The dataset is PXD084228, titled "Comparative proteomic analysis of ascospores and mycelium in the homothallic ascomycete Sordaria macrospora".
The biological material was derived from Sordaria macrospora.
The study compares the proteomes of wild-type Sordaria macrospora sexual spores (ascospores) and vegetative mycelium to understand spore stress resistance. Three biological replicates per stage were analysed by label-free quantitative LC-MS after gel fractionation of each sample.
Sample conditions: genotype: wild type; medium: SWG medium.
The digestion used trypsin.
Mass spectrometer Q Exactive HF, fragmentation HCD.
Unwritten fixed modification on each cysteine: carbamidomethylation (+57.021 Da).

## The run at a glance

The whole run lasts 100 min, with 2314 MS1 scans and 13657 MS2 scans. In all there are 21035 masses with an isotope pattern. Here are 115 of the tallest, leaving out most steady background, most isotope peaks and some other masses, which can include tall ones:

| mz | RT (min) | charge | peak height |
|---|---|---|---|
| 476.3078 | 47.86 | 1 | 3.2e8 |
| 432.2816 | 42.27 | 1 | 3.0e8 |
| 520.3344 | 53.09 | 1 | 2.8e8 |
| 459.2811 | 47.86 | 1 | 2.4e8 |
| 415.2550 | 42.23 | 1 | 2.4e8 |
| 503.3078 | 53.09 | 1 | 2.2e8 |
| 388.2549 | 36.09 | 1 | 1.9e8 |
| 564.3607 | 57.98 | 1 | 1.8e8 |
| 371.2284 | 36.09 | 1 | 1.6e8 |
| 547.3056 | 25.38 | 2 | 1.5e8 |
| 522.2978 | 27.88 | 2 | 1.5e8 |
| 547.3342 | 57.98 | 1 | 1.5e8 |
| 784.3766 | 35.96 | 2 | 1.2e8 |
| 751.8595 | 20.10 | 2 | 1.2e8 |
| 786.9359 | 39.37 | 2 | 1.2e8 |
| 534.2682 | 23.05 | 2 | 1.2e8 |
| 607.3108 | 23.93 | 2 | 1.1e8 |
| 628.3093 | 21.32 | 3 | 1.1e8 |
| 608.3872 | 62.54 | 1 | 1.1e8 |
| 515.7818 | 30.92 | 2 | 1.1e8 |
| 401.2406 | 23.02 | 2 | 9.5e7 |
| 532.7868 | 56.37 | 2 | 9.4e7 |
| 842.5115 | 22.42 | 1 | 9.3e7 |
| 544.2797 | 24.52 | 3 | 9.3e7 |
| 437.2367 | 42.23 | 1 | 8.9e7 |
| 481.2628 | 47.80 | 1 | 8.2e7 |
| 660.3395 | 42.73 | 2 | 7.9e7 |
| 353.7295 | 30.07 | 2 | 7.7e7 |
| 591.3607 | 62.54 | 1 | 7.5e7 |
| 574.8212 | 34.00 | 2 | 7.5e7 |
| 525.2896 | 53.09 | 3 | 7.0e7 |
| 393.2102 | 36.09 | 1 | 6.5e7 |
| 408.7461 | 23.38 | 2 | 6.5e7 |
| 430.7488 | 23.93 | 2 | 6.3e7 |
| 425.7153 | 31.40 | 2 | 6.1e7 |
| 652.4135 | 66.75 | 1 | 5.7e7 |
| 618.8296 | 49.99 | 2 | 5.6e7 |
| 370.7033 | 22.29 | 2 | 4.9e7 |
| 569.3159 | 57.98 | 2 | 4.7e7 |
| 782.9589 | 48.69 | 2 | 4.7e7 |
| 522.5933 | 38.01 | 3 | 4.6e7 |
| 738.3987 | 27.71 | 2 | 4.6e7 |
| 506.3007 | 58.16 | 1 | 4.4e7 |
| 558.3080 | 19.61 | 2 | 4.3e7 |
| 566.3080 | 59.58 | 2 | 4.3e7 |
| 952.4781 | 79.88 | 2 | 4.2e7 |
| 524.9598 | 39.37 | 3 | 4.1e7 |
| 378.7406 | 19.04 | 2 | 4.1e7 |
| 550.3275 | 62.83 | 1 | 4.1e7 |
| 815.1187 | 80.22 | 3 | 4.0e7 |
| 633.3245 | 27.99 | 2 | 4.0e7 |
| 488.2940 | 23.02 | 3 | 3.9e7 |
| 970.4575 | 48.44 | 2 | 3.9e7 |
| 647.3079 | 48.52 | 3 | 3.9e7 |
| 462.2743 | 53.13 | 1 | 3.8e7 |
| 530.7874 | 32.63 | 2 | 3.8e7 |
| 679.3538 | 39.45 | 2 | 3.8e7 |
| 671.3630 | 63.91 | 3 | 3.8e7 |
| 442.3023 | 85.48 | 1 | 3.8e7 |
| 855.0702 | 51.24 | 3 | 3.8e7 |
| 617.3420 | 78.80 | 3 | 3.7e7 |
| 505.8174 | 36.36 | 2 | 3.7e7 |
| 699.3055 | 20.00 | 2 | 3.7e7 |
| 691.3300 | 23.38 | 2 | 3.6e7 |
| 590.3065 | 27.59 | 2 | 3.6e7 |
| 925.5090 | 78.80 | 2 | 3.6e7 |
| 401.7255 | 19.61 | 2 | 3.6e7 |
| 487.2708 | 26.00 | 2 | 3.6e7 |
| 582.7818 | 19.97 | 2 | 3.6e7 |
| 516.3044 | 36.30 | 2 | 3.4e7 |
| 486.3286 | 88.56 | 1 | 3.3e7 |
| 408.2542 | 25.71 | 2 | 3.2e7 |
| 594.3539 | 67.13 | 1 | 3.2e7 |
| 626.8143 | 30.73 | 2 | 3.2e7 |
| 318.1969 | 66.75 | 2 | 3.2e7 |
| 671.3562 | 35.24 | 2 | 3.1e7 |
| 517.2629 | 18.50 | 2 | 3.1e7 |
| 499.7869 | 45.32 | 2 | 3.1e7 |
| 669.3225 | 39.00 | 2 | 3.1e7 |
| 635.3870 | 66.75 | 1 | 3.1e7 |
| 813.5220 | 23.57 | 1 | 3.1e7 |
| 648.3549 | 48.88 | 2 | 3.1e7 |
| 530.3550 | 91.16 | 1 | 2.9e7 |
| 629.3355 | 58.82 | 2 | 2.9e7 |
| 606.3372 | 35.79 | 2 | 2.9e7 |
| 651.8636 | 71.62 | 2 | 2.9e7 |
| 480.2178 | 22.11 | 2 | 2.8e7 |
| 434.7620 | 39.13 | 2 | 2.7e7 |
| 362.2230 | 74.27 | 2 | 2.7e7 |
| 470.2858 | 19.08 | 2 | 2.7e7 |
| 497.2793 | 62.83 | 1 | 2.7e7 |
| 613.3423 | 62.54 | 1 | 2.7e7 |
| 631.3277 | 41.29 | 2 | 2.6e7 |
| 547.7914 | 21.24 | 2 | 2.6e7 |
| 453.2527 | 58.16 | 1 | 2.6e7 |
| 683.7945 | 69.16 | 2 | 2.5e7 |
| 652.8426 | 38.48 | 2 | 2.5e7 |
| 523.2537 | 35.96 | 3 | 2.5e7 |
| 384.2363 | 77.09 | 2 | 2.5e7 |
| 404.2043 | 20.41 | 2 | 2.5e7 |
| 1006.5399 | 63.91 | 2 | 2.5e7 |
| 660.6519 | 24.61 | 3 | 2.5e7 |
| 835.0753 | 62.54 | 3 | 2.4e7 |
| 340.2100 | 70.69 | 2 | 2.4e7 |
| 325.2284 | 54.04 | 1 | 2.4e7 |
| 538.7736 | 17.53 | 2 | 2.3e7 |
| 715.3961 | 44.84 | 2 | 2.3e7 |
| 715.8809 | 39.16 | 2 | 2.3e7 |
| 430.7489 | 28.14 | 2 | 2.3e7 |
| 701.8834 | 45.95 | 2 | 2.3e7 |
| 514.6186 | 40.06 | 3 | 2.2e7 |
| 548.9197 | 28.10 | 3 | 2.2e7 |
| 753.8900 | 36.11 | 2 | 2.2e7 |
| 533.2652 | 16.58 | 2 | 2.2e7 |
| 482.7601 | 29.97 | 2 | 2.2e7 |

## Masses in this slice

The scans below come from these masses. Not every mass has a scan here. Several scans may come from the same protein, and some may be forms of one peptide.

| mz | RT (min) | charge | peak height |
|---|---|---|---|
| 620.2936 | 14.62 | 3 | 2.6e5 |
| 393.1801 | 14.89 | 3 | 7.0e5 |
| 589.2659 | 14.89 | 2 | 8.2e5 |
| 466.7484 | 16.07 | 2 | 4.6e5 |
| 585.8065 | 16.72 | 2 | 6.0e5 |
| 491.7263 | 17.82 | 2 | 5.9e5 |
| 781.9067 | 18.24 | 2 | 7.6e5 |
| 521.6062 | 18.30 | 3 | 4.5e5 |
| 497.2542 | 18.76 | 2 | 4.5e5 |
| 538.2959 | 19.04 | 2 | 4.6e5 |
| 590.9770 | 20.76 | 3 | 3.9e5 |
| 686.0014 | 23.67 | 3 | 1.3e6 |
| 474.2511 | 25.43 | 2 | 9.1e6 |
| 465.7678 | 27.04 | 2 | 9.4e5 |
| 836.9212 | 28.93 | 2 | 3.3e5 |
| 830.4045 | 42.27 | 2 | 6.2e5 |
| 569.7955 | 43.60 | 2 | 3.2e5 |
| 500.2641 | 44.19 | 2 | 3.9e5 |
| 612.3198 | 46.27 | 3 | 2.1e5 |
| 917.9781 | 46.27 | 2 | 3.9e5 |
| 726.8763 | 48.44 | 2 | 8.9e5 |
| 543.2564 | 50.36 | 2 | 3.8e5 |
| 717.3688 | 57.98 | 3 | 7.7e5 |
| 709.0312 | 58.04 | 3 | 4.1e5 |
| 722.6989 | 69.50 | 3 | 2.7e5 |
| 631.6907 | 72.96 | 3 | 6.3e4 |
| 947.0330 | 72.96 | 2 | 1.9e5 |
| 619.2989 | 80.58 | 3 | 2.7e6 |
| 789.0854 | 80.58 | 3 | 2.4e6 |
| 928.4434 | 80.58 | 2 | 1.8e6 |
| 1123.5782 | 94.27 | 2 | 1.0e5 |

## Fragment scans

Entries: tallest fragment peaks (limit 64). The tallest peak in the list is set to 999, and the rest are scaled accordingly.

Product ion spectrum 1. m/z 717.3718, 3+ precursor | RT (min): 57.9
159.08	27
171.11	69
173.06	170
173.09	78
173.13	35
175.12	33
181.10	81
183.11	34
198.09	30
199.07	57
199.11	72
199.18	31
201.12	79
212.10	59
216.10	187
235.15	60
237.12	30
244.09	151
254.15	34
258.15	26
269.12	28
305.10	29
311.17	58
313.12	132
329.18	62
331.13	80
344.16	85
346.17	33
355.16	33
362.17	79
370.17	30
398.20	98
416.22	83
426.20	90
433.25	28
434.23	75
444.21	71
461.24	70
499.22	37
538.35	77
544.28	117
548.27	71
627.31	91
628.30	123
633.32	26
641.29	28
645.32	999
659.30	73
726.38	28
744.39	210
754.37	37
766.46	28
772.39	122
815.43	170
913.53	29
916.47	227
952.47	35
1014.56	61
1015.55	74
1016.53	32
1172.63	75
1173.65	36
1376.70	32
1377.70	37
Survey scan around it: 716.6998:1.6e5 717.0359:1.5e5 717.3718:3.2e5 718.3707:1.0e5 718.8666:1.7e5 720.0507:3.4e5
What each peak is: -
Putative IDs: unknown

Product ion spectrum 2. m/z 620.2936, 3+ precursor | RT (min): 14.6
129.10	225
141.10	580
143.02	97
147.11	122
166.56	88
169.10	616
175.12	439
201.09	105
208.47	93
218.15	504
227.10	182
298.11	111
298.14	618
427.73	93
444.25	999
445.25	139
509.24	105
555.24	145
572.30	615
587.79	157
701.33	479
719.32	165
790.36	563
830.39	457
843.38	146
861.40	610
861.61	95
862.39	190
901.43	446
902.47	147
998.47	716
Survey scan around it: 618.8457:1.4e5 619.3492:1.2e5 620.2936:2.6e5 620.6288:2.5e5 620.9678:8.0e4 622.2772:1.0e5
What each peak is:
147.11,y_1
218.15,y_2
444.25,y_4
572.30,y_6
701.33,y_7
830.39,y_8
901.43,y_9
998.47,y_10
719.32,b_7
790.36,b_8
861.40,b_9
129.10,y_1-H2O
843.38,b_9-H2O
141.10,internal-AP-CO
169.10,internal-AP
201.09,internal-AE
227.10,internal-PE
298.14,internal-PAE
555.24,internal-PAEEGA
Putative IDs:
#1 KAESSESAAPAEEGAPEAK | 99%

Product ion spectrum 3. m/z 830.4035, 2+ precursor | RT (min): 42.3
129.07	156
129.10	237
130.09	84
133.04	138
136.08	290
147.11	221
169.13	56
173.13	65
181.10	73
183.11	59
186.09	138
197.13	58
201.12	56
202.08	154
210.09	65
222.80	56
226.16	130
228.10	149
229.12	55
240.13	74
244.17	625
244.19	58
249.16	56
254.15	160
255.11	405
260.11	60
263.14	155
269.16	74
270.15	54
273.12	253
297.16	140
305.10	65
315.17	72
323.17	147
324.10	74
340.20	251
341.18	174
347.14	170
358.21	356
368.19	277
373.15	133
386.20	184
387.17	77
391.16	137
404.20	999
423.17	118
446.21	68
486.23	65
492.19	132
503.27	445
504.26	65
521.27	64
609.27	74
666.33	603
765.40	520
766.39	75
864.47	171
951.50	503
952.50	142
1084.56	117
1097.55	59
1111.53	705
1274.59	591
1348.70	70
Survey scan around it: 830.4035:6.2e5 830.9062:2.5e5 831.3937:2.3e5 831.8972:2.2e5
What each peak is:
147.11,y_1
244.17,y_2
404.20,y_3
503.27,y_4
666.33,y_5
765.40,y_6
864.47,y_7
951.50,y_8
1111.53,y_9
1274.59,y_10
129.07,b_2
186.09,b_3
273.12,b_4
129.10,y_1-H2O
130.09,y_1-NH3
226.16,y_2-H2O
387.17,y_3-NH3
486.23,y_4-NH3
255.11,b_4-H2O
368.19,b_5-H2O
173.13,internal-SL-CO
183.11,internal-SL-H2O
201.12,internal-SL
202.08,internal-GGS
260.11,internal-VC
263.14,internal-VY
315.17,internal-GGSL
324.10,internal-YC
347.14,internal-CSV
423.17,internal-YVC
446.21,internal-CSVV
133.04,Imm-C(cam)
136.08,Imm-Y
Putative IDs:
#1 AGGSLYCSVVYVCPK | 99%

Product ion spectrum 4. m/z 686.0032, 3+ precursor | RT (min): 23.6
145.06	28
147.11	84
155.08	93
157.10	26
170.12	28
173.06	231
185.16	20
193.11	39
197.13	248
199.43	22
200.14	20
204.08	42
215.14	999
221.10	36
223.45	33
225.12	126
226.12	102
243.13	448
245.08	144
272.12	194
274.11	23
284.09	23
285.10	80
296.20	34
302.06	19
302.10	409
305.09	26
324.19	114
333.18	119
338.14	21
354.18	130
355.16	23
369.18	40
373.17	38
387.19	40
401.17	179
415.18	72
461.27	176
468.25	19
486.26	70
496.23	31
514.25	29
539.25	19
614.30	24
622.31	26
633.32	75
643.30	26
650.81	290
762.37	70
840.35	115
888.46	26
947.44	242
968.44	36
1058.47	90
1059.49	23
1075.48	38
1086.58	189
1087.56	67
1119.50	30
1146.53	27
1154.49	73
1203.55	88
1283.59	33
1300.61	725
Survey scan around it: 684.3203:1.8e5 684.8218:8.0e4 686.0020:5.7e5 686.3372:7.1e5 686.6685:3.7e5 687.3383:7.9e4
What each peak is:
147.11,y_1
333.18,y_3
461.27,y_4
633.32,y_6
762.37,y_7
947.44,y_9
1146.53,y_11
1203.55,y_12
1300.61,y_13
650.81,y_13++
243.13,b_2
514.25,b_5
643.30,b_6
373.17,y_7-NH3++
1058.47,y_10-NH3
1283.59,y_13-NH3
225.12,b_2-H2O
324.19,b_3-H2O
496.23,b_5-H2O
215.14,a_2
486.26,a_5
145.06,internal-GD-CO
155.08,internal-PG
157.10,internal-VG
173.06,internal-GD
226.12,internal-PGA
245.08,internal-DE
272.12,internal-VGD
284.09,internal-GDE-H2O
302.10,internal-GDE
354.18,internal-PGAQ
401.17,internal-VGDE
415.18,internal-GDEI
539.25,internal-PGAQGQ
Putative IDs:
#1 ELVGDEIPGAQGQEGDKGEK | 99%

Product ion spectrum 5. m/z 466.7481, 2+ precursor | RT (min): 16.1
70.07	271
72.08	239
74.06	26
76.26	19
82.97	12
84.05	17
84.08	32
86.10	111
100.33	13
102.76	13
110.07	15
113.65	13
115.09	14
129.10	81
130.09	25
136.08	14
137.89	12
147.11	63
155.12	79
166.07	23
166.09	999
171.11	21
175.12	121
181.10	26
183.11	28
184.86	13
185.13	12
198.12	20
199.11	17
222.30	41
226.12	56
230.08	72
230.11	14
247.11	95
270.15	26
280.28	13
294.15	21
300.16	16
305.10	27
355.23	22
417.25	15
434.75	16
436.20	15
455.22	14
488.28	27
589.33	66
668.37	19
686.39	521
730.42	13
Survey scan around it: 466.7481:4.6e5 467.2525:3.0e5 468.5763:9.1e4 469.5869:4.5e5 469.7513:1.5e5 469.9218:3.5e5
What each peak is:
175.12,y_1
417.25,y_3
488.28,y_4
589.33,y_5
686.39,y_6
247.11,b_2
668.37,y_6-H2O
183.11,b_2-CH4SO
434.75,prec-CH4SO++
171.11,internal-PT-CO
181.10,internal-PT-H2O
185.13,internal-AI
199.11,internal-PT
270.15,internal-PTA
70.07,Imm-P
72.08,Imm-V
74.06,Imm-T
84.05,Imm-E-H2O
86.10,Imm-L/I
Putative IDs:
#1 VM(ox)PTAIER | 99%

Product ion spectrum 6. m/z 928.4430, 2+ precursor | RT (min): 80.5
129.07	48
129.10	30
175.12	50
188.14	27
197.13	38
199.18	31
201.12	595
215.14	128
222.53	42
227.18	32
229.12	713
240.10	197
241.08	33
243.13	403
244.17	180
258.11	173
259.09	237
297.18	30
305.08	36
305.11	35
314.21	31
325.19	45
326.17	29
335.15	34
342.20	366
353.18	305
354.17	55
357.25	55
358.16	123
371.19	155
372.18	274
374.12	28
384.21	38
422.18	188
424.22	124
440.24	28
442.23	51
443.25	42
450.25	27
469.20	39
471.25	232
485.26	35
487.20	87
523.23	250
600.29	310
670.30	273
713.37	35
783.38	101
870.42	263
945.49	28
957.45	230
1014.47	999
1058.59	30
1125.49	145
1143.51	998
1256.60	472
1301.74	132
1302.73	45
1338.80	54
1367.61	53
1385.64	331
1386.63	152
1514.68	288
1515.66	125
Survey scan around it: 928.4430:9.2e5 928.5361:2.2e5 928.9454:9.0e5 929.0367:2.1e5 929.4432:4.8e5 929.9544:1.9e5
What each peak is:
175.12,y_1
335.15,y_2
422.18,y_3
523.23,y_4
670.30,y_5
783.38,y_6
870.42,y_7
957.45,y_8
1014.47,y_9
1143.51,y_10
1256.60,y_11
1385.64,y_12
1514.68,y_13
229.12,b_2
342.20,b_3
471.25,b_4
600.29,b_5
713.37,b_6
1125.49,y_10-H2O
201.12,a_2
314.21,a_3
443.25,a_4
199.18,internal-LL-CO
215.14,internal-LE-CO
227.18,internal-LL
241.08,internal-EE-H2O
243.13,internal-LE
259.09,internal-EE
354.17,internal-LEE-H2O
372.18,internal-LEE
485.26,internal-LLEE
Putative IDs:
#1 DLLEEIEGSSLFTSCR | 99%

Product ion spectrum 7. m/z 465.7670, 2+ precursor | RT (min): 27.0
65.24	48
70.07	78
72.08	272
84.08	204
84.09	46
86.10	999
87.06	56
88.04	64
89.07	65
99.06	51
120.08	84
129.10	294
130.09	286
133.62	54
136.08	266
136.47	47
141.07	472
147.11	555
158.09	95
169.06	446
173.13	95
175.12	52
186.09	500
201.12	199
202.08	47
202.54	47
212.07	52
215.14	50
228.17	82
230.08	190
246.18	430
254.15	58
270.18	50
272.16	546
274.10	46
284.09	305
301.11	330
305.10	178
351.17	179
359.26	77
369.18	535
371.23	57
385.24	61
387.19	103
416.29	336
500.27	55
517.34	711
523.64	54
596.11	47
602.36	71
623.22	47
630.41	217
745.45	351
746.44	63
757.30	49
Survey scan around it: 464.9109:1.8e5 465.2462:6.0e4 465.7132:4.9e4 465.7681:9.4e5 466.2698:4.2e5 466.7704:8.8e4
What each peak is:
147.11,y_1
246.18,y_2
416.29,y_4
517.34,y_5
630.41,y_6
745.45,y_7
186.09,b_2
301.11,b_3
129.10,y_1-H2O
130.09,y_1-NH3
228.17,y_2-H2O
169.06,b_2-NH3
284.09,b_3-NH3
158.09,a_2
202.08,internal-ND-CO
230.08,internal-ND
254.15,internal-LTG-H2O
270.18,internal-GLV
272.16,internal-LTG
371.23,internal-TGLV
385.24,internal-LTGL
387.19,internal-DLTG
72.08,Imm-V
84.08,Imm-K-NH3
86.10,Imm-L/I
87.06,Imm-N
88.04,Imm-D
Putative IDs:
#1 ANDLTGLVK | 99%

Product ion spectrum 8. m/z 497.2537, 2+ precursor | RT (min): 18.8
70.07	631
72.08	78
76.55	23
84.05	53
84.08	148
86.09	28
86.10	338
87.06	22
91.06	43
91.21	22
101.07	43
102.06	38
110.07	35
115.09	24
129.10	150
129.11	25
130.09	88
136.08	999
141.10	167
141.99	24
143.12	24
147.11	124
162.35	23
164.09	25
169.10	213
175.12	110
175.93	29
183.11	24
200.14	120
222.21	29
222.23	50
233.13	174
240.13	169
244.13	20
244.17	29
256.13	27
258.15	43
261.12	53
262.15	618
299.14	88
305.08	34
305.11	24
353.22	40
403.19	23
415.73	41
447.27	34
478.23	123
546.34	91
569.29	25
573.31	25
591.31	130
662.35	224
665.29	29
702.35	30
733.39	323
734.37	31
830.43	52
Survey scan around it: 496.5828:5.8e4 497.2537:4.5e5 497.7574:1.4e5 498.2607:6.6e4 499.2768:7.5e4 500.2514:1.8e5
What each peak is:
175.12,y_1
262.15,y_2
478.23,y_4
591.31,y_5
662.35,y_6
733.39,y_7
830.43,y_8
415.73,y_8++
261.12,b_2
403.19,b_4
573.31,y_5-H2O
233.13,a_2
141.10,internal-PA-CO
169.10,internal-PA
240.13,internal-PAA
70.07,Imm-P
86.10,Imm-L/I
129.11,Imm-R
136.08,Imm-Y
Putative IDs:
#1 YPAAITDSR | 99%

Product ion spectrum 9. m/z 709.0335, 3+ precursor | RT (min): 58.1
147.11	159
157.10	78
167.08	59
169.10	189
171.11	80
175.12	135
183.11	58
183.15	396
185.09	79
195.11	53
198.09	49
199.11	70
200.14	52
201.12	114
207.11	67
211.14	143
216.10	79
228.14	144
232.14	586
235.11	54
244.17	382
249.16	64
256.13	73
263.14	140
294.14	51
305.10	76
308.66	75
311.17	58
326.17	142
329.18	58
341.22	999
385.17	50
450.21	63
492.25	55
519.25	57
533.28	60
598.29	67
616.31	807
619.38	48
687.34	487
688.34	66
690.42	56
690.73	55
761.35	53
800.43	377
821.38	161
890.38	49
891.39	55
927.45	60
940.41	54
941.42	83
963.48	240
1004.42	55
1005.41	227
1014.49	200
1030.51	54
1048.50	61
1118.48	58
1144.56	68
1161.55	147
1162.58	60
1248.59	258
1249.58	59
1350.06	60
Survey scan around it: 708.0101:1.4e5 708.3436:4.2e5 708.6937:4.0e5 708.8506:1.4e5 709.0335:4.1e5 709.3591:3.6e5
What each peak is:
175.12,y_1
232.14,y_2
519.25,y_5
616.31,y_6
308.66,y_6++
687.34,y_7
800.43,y_8
963.48,y_9
216.10,b_2
329.18,b_3
492.25,b_4
821.38,b_7
1048.50,b_9
598.29,y_6-H2O
198.09,b_2-H2O
311.17,b_3-H2O
1030.51,b_9-H2O
1144.56,b_10-NH3
341.22,internal-INL
385.17,internal-PTAD
Putative IDs:
#1 QSLYSQNINLYLAPTADGR selected as M+1 | 98%

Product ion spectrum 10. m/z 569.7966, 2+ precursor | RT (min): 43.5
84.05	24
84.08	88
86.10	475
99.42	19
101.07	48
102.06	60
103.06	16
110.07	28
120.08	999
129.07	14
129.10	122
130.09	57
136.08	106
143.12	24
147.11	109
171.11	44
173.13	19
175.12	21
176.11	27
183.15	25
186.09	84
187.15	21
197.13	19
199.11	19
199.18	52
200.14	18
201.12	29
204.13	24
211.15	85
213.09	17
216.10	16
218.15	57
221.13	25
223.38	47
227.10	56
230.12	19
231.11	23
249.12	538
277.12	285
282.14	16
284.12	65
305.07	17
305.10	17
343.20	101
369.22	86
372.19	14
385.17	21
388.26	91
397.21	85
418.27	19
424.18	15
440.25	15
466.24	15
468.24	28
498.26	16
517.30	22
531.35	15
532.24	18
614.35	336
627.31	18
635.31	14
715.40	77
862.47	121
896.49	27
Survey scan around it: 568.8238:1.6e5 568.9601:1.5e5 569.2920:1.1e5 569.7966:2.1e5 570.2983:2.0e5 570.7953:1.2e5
What each peak is:
147.11,y_1
218.15,y_2
388.26,y_4
517.30,y_5
614.35,y_6
715.40,y_7
862.47,y_8
277.12,b_2
424.18,b_3
129.10,y_1-H2O
130.09,y_1-NH3
200.14,y_2-H2O
201.12,y_2-NH3
249.12,a_2
143.12,internal-GI-CO
171.11,internal-GI
199.11,internal-TP
227.10,internal-PE
284.12,internal-PEG
385.17,internal-TPEG
397.21,internal-PEGI
468.24,internal-PEGIA
84.05,Imm-E-H2O
84.08,Imm-K-NH3
86.10,Imm-L/I
102.06,Imm-E
120.08,Imm-F
Putative IDs:
#1 FEFTPEGIAK | 99%

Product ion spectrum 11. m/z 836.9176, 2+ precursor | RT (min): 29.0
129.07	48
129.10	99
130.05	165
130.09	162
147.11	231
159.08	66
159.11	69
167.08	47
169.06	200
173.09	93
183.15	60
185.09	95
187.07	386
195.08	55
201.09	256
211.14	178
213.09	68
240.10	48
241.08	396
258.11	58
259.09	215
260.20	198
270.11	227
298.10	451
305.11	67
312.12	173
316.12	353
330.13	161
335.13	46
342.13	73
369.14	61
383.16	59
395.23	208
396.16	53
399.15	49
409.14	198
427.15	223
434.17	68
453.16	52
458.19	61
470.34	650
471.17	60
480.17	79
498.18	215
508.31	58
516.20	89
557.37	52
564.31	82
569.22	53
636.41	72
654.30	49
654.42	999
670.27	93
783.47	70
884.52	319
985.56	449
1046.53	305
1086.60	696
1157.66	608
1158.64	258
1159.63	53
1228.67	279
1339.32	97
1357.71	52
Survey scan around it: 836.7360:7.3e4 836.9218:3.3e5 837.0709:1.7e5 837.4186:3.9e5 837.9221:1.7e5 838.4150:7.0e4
What each peak is:
147.11,y_1
260.20,y_2
470.34,y_4
557.37,y_5
654.42,y_6
783.47,y_7
884.52,y_8
985.56,y_9
1086.60,y_10
1157.66,y_11
1228.67,y_12
1357.71,y_13
187.07,b_2
316.12,b_3
516.20,b_5
129.10,y_1-H2O
130.09,y_1-NH3
636.41,y_6-H2O
169.06,b_2-H2O
298.10,b_3-H2O
427.15,b_4-H2O
498.18,b_5-H2O
569.22,b_6-H2O
670.27,b_7-H2O
159.08,a_2
167.08,internal-PS-H2O
173.09,internal-AT
183.15,internal-PL-CO
185.09,internal-PS
201.09,internal-EA
211.14,internal-PL
241.08,internal-EE-H2O
259.09,internal-EE
312.12,internal-EEA-H2O
330.13,internal-EEA
395.23,internal-PSPL
508.31,internal-PSPLI
Putative IDs:
#1 EGEEAATTTEPSPLIK | 99%

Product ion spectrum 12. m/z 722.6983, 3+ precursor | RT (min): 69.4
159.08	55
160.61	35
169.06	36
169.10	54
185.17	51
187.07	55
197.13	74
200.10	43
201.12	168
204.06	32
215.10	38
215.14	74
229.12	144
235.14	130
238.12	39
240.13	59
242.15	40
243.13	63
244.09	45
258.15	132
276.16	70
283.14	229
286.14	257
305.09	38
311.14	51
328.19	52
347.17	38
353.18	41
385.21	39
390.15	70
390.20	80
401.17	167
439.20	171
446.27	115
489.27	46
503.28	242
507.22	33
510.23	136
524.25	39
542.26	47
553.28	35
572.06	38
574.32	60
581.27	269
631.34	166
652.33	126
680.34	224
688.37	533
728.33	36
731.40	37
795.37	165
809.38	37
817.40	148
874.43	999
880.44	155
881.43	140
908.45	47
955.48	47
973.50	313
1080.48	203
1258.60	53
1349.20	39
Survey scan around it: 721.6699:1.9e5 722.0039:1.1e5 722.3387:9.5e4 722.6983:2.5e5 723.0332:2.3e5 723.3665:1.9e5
What each peak is:
276.16,y_2
446.27,y_4
503.28,y_5
574.32,y_6
631.34,y_7
688.37,y_8
817.40,y_9
874.43,y_10
973.50,y_11
311.14,b_2
439.20,b_3
510.23,b_4
581.27,b_5
680.34,b_6
795.37,b_7
908.45,b_8
1080.48,b_10
258.15,y_2-H2O
955.48,y_11-H2O
283.14,a_2
159.08,internal-GE-CO
169.06,internal-GE-H2O
187.07,internal-GE
200.10,internal-QA
201.12,internal-DL-CO
215.10,internal-VD
215.14,internal-LE-CO
229.12,internal-DL
242.15,internal-AAV
243.13,internal-LE
244.09,internal-GEG
286.14,internal-AVD
401.17,internal-DLGD
Putative IDs:
#1 YFQAAVDLGDIVGEGGAGGLEK | 99%

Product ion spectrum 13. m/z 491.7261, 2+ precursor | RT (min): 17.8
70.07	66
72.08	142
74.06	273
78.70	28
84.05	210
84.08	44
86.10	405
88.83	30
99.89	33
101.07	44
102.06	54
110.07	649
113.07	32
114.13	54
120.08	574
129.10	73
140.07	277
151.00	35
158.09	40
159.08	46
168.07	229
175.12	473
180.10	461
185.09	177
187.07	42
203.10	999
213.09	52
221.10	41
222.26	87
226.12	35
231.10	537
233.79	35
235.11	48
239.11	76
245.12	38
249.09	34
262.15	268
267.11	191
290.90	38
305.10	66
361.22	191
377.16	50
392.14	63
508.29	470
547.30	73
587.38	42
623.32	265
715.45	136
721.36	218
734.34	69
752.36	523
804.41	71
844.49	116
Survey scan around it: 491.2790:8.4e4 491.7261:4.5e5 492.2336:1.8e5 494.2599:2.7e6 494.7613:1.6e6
What each peak is:
175.12,y_1
262.15,y_2
361.22,y_3
508.29,y_4
623.32,y_5
752.36,y_6
231.10,b_2
158.09,y_1-NH3
245.12,y_2-NH3
734.34,y_6-H2O
213.09,b_2-H2O
74.06,a_1
203.10,a_2
72.08,Imm-V
84.05,Imm-E-H2O
102.06,Imm-E
120.08,Imm-F
Putative IDs:
#1 TEEDFVSR | 99%

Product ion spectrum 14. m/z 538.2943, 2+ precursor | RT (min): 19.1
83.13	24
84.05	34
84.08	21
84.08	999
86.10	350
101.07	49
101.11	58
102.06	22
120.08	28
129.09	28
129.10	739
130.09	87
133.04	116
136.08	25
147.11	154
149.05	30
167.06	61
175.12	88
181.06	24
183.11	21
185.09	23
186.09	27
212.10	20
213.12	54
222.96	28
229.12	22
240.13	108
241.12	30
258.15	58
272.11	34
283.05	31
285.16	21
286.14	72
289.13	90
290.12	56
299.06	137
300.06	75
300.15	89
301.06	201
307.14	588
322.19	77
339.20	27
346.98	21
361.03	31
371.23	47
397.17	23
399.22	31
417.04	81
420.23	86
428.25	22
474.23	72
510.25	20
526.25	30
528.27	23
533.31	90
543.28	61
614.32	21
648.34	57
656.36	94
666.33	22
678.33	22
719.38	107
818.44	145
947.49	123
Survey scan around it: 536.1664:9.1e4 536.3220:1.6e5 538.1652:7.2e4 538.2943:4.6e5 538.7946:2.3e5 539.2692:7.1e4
What each peak is:
147.11,y_1
307.14,y_2
420.23,y_3
533.31,y_4
648.34,y_5
719.38,y_6
818.44,y_7
947.49,y_8
258.15,b_2
428.25,b_4
543.28,b_5
656.36,b_6
129.10,y_1-H2O
130.09,y_1-NH3
289.13,y_2-H2O
290.12,y_2-NH3
240.13,b_2-H2O
241.12,b_2-NH3
339.20,b_3-H2O
526.25,b_5-NH3
101.11,a_1
286.14,internal-VAD
300.15,internal-EVA
399.22,internal-VADL
84.05,Imm-E-H2O
84.08,Imm-K-NH3
86.10,Imm-L/I
102.06,Imm-E
133.04,Imm-C(cam)
Putative IDs:
#1 KEVADLICK | 99%

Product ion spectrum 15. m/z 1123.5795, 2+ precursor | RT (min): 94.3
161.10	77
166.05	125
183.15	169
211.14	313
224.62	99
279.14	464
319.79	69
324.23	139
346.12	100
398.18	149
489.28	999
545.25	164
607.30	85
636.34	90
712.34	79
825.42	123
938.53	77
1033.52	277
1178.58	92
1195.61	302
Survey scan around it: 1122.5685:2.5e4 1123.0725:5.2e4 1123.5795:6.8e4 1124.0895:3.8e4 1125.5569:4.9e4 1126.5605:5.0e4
What each peak is: -
Putative IDs: none found

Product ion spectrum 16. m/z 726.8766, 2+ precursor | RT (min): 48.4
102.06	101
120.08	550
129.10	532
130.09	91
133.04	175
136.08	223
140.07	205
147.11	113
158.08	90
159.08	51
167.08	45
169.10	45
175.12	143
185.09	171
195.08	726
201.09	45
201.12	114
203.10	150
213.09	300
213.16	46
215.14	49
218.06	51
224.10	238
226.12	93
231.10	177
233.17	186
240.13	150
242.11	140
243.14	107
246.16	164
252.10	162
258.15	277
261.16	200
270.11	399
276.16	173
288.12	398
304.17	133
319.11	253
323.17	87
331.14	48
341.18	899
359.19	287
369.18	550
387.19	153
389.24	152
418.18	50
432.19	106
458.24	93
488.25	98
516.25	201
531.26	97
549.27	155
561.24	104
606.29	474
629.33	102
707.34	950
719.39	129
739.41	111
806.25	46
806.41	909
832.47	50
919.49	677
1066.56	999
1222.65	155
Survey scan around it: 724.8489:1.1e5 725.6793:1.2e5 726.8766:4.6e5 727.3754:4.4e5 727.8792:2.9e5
What each peak is:
147.11,y_1
276.16,y_2
389.24,y_3
549.27,y_4
606.29,y_5
707.34,y_6
806.41,y_7
919.49,y_8
1066.56,y_9
1222.65,y_11
231.10,b_2
288.12,b_3
387.19,b_4
129.10,y_1-H2O
130.09,y_1-NH3
258.15,y_2-H2O
531.26,y_4-H2O
213.09,b_2-H2O
270.11,b_3-H2O
369.18,b_4-H2O
516.25,b_5-H2O
629.33,b_6-H2O
102.06,a_1
203.10,a_2
359.19,a_4
159.08,internal-TG
201.12,internal-VT
213.16,internal-LV
215.14,internal-IE-CO
218.06,internal-GC
233.17,internal-FL-CO
243.14,internal-IE
261.16,internal-FL
304.17,internal-GVF
319.11,internal-TGC
331.14,internal-GCI
418.18,internal-VTGC
432.19,internal-TGCI
120.08,Imm-F
133.04,Imm-C(cam)
Putative IDs:
#1 ETGVFLVTGCIEK | 99%

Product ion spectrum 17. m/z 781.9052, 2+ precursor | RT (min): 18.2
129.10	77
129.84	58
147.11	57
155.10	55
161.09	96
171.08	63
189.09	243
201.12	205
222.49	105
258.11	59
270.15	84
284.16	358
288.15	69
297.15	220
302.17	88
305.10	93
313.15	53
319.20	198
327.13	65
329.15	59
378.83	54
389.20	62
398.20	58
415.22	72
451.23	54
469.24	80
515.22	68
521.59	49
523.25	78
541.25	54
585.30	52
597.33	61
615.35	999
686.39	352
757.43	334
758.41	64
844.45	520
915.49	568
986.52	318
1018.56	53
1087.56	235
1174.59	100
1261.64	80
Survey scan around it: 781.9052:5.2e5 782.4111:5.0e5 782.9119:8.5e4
What each peak is:
147.11,y_1
319.20,y_3
615.35,y_6
686.39,y_7
757.43,y_8
844.45,y_9
915.49,y_10
986.52,y_11
1087.56,y_12
1174.59,y_13
1261.64,y_14
189.09,b_2
302.17,b_3
389.20,b_4
129.10,y_1-H2O
201.12,y_2-NH3
597.33,y_6-H2O
171.08,b_2-H2O
284.16,b_3-H2O
161.09,a_2
270.15,internal-SLS-H2O
288.15,internal-SLS
297.15,internal-PAQ
398.20,internal-PAQT
469.24,internal-PAQTA
Putative IDs:
#1 TSLSSTAASAAPAQTAK | 99%

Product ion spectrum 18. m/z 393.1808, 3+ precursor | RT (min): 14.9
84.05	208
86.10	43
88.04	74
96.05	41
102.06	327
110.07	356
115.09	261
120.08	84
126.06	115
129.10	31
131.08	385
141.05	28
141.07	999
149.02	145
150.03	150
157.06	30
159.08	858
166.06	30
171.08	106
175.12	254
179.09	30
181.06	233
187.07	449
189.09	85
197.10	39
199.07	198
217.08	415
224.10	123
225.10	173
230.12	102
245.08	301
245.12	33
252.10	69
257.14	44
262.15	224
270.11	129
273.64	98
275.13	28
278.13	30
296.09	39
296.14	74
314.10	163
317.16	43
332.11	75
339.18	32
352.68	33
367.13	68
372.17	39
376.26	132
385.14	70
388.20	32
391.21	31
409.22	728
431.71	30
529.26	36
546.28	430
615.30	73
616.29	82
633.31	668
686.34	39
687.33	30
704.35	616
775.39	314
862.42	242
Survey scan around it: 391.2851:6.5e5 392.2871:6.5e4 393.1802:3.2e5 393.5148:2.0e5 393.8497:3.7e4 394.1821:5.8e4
What each peak is:
175.12,y_1
262.15,y_2
409.22,y_3
546.28,y_4
273.64,y_4++
633.31,y_5
317.16,y_5++
704.35,y_6
352.68,y_6++
775.39,y_7
388.20,y_7++
862.42,y_8
431.71,y_8++
187.07,b_2
245.12,y_2-NH3
391.21,y_3-H2O
529.26,y_4-NH3
615.30,y_5-H2O
616.29,y_5-NH3
686.34,y_6-H2O
687.33,y_6-NH3
385.14,b_4-H2O
159.08,a_2
189.09,internal-ES-CO
197.10,internal-SH-CO
199.07,internal-ES-H2O
217.08,internal-ES
225.10,internal-SH
230.12,internal-SAA
245.08,internal-DE
278.13,internal-ASH-H2O
296.14,internal-ASH
314.10,internal-DES-H2O
332.11,internal-DES
372.17,internal-SHF
84.05,Imm-E-H2O
88.04,Imm-D
102.06,Imm-E
110.07,Imm-H
120.08,Imm-F
Putative IDs:
#1 ADESAASHFSR | 99%

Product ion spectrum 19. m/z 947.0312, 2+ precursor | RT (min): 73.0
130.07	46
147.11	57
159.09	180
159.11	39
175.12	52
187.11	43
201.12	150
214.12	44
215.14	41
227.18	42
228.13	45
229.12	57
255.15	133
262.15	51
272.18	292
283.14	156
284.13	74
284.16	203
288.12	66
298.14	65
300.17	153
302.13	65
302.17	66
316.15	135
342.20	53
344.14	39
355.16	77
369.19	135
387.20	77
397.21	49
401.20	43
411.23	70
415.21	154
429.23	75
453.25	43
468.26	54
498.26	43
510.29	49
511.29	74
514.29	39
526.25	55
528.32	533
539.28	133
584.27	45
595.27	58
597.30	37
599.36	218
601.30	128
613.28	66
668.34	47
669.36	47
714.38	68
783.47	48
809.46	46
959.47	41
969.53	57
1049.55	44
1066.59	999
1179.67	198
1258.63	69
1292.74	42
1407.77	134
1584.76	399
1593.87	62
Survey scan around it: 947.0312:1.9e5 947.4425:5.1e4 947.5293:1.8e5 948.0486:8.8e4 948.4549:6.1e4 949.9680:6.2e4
What each peak is:
147.11,y_1
528.32,y_5
599.36,y_6
783.47,y_8
969.53,y_10
1066.59,y_11
1179.67,y_12
1292.74,y_13
1407.77,y_14
1593.87,y_16
300.17,b_2
387.20,b_3
601.30,b_5
714.38,b_6
511.29,y_5-NH3
1049.55,y_11-NH3
369.19,b_3-H2O
468.26,b_4-H2O
809.46,b_7-H2O
272.18,a_2
159.11,internal-SV-CO
187.11,internal-SV
201.12,internal-LS
227.18,internal-IL
229.12,internal-DI
283.14,internal-APN
302.13,internal-SVD
355.16,internal-PGEA
397.21,internal-LPGE
415.21,internal-LSVD
539.28,internal-PGEAIA
159.09,Imm-W
Putative IDs:
#1 WLSVDILPGEAIAPNAVK | 99%

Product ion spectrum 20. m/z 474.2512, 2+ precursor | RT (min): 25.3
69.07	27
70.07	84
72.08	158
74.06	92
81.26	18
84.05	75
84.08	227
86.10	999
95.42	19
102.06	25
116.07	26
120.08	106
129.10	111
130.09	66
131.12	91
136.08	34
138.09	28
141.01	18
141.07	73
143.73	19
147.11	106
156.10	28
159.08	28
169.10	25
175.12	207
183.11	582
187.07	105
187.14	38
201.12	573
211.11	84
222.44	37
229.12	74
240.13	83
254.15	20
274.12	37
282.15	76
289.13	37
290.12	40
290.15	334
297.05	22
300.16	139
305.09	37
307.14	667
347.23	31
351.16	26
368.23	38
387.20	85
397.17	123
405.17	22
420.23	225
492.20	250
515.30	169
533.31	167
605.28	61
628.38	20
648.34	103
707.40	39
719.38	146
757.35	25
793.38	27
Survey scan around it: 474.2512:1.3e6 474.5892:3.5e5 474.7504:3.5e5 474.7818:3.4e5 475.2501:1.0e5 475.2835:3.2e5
Compared with scan 14, this peptide measures about 128.09 Da lighter. The peaks in common include that scan's y_1, y_2, y_3, y_4, y_5 and y_6. Shifted by that mass: scan 14's b_4 to 300.16 (b_3 here).
What each peak is:
147.11,y_1
307.14,y_2
420.23,y_3
533.31,y_4
648.34,y_5
719.38,y_6
229.12,b_2
300.16,b_3
129.10,y_1-H2O
130.09,y_1-NH3
289.13,y_2-H2O
290.12,y_2-NH3
515.30,y_4-H2O
211.11,b_2-H2O
282.15,b_3-H2O
397.17,b_4-H2O
102.06,a_1
201.12,a_2
159.08,internal-AD-CO
187.07,internal-AD
274.12,internal-IC
387.20,internal-LIC
72.08,Imm-V
84.05,Imm-E-H2O
84.08,Imm-K-NH3
86.10,Imm-L/I
Putative IDs:
#1 EVADLICK | 99%

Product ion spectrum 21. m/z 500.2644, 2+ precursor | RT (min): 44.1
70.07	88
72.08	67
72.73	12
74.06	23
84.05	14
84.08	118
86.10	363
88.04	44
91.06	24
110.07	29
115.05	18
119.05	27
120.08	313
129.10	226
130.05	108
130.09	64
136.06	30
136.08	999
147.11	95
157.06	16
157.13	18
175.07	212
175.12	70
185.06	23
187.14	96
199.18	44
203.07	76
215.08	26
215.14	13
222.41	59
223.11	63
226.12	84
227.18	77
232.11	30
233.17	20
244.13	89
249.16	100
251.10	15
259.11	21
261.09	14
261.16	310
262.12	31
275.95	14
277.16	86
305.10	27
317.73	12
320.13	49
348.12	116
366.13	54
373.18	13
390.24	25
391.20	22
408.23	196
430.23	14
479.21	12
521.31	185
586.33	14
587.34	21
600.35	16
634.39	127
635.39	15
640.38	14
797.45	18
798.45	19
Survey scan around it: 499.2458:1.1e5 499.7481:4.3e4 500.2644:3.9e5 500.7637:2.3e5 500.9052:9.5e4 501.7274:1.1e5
What each peak is:
147.11,y_1
261.16,y_2
408.23,y_3
521.31,y_4
634.39,y_5
797.45,y_6
203.07,b_2
366.13,b_3
479.21,b_4
129.10,y_1-H2O
130.09,y_1-NH3
244.13,y_2-NH3
391.20,y_3-NH3
185.06,b_2-H2O
348.12,b_3-H2O
88.04,a_1
175.07,a_2
199.18,internal-LL-CO
223.11,internal-SY-CO
227.18,internal-LL
249.16,internal-YL-CO
251.10,internal-SY
262.12,internal-FN
277.16,internal-YL
390.24,internal-YLL
84.08,Imm-K-NH3
86.10,Imm-L/I
120.08,Imm-F
136.08,Imm-Y
Putative IDs:
#1 DSYLLFNK | 99%

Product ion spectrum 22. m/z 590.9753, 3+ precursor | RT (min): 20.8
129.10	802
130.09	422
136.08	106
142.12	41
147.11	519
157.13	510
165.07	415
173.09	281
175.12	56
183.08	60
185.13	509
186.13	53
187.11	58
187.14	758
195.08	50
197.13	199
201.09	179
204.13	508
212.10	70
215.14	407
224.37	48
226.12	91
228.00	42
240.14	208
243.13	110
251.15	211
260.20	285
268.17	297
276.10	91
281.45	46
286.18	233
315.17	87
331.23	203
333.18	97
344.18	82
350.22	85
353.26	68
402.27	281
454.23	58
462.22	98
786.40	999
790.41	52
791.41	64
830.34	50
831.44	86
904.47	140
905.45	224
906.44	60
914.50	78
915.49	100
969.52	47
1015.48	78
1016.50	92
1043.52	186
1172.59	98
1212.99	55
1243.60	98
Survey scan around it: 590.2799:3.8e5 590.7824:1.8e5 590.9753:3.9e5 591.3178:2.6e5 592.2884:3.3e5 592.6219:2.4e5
What each peak is:
147.11,y_1
204.13,y_2
333.18,y_3
462.22,y_4
786.40,y_7
914.50,y_8
1172.59,y_10
185.13,b_2
286.18,b_3
129.10,y_1-H2O
130.09,y_1-NH3
186.13,y_2-H2O
187.11,y_2-NH3
315.17,y_3-H2O
268.17,b_3-H2O
157.13,a_2
173.09,internal-AT
183.08,internal-EA-H2O
187.14,internal-TL-CO
197.13,internal-TL-H2O
201.09,internal-EA
215.14,internal-TL
226.12,internal-PQ
243.13,internal-LE
344.18,internal-TLE
454.23,internal-PQVE
Putative IDs:
#1 LATLEAEEKPQVEEGK | 99%

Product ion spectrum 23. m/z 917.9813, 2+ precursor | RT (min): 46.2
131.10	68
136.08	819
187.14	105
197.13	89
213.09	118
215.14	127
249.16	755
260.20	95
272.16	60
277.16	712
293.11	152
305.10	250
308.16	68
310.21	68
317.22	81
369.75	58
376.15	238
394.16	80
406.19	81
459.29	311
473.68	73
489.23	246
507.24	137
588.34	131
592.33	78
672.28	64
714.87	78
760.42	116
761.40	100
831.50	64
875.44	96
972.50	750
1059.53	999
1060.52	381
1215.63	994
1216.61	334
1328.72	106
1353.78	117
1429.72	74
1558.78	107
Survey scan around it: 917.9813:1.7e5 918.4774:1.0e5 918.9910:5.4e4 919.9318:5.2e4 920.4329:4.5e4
What each peak is:
260.20,y_2
459.29,y_4
588.34,y_5
760.42,y_7
875.44,y_8
972.50,y_9
1059.53,y_10
1215.63,y_12
1328.72,y_13
1558.78,y_15
277.16,b_2
406.19,b_3
507.24,b_4
489.23,b_4-H2O
249.16,a_2
187.14,internal-TL-CO
197.13,internal-TL-H2O
213.09,internal-PD
215.14,internal-TL
272.16,internal-TLG
293.11,internal-YE
376.15,internal-YET-H2O
394.16,internal-YET
136.08,Imm-Y
Putative IDs:
#1 LYETLGVSPDATEAQLK | 99%

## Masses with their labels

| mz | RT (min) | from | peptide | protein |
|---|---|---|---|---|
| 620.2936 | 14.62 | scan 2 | KAESSESAAPAEEGAPEAK | Tetratricopeptide SHNi-TPR domain-containing protein (A0A8S8ZRA2) |
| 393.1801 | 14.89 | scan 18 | ADESAASHFSR | Uncharacterized protein (A0A8S8ZPW9) |
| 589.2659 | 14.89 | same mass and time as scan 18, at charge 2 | ADESAASHFSR | Uncharacterized protein (A0A8S8ZPW9) |
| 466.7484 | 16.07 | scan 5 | VM(ox)PTAIER | CN hydrolase domain-containing protein (A0A8S8ZP07) |
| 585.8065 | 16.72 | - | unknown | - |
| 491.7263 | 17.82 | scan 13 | TEEDFVSR | CN hydrolase domain-containing protein (A0A8S8ZP07) |
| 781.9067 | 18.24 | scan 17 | TSLSSTAASAAPAQTAK | CN hydrolase domain-containing protein (A0A8S8ZP07) |
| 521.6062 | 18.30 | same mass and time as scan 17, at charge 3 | TSLSSTAASAAPAQTAK | CN hydrolase domain-containing protein (A0A8S8ZP07) |
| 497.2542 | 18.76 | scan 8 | YPAAITDSR | Tetratricopeptide SHNi-TPR domain-containing protein (A0A8S8ZRA2) |
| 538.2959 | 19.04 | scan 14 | KEVADLICK | Uncharacterized protein (A0A8S8ZPW9) |
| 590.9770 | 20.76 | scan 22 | LATLEAEEKPQVEEGK | Tetratricopeptide SHNi-TPR domain-containing protein (A0A8S8ZRA2) |
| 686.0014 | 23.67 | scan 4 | ELVGDEIPGAQGQEGDKGEK | CN hydrolase domain-containing protein (A0A8S8ZP07) |
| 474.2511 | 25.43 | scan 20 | EVADLICK | Uncharacterized protein (A0A8S8ZPW9) |
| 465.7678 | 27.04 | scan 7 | ANDLTGLVK | Tetratricopeptide SHNi-TPR domain-containing protein (A0A8S8ZRA2) |
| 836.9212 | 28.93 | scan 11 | EGEEAATTTEPSPLIK | Tetratricopeptide SHNi-TPR domain-containing protein (A0A8S8ZRA2) |
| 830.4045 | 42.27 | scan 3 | AGGSLYCSVVYVCPK | CN hydrolase domain-containing protein (A0A8S8ZP07) |
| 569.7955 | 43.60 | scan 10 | FEFTPEGIAK | Transketolase (A0A8S8ZPE7) |
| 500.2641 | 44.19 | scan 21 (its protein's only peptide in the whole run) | DSYLLFNK | RSC complex subunit Rsc7 (A0A8S9A1W3) (rests on one peptide) |
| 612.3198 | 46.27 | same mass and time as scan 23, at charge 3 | LYETLGVSPDATEAQLK | Mitochondrial protein import protein MAS5 (A0A8S8ZR98) |
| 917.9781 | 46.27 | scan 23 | LYETLGVSPDATEAQLK | Mitochondrial protein import protein MAS5 (A0A8S8ZR98) |
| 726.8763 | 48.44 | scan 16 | ETGVFLVTGCIEK | CN hydrolase domain-containing protein (A0A8S8ZP07) |
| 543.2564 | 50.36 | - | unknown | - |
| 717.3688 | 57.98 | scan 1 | unknown | - |
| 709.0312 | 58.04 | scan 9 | QSLYSQNINLYLAPTADGR selected as M+1 | CN hydrolase domain-containing protein (A0A8S8ZP07) |
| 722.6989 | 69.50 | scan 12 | YFQAAVDLGDIVGEGGAGGLEK | CN hydrolase domain-containing protein (A0A8S8ZP07) |
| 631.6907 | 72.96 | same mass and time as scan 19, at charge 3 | WLSVDILPGEAIAPNAVK | Mitochondrial protein import protein MAS5 (A0A8S8ZR98) |
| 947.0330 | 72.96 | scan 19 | WLSVDILPGEAIAPNAVK | Mitochondrial protein import protein MAS5 (A0A8S8ZR98) |
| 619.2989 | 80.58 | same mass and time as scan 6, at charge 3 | DLLEEIEGSSLFTSCR | Uncharacterized protein (A0A8S8ZPW9) |
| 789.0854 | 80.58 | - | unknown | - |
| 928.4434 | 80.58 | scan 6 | DLLEEIEGSSLFTSCR | Uncharacterized protein (A0A8S8ZPW9) |
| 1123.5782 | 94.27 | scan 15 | unknown | - |

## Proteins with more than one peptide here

- Scans 2, 7, 8, 11 and 22: 5 peptides of Tetratricopeptide SHNi-TPR domain-containing protein (SMACR_07816, A0A8S8ZRA2). These scans cover residues 217-232, 237-252, 275-283, 437-445 and 449-467 of its 472 residues.
- Scans 3, 4, 5, 9, 12, 13, 16 and 17: 8 peptides of CN hydrolase domain-containing protein (SMACR_04139, A0A8S8ZP07). These scans cover residues 75-96, 101-120, 139-166, 176-183, 223-241, 379-395 and 415-422 of its 490 residues.
- Scans 6, 14, 18 and 20: 4 peptides of Uncharacterized protein (SMACR_08935, A0A8S8ZPW9). These scans cover residues 508-523, 526-534 and 539-549 of its 591 residues.
- Scans 19 and 23: 2 peptides of Mitochondrial protein import protein MAS5 (SMACR_00364, A0A8S8ZR98). These scans cover residues 7-23 and 299-316 of its 414 residues.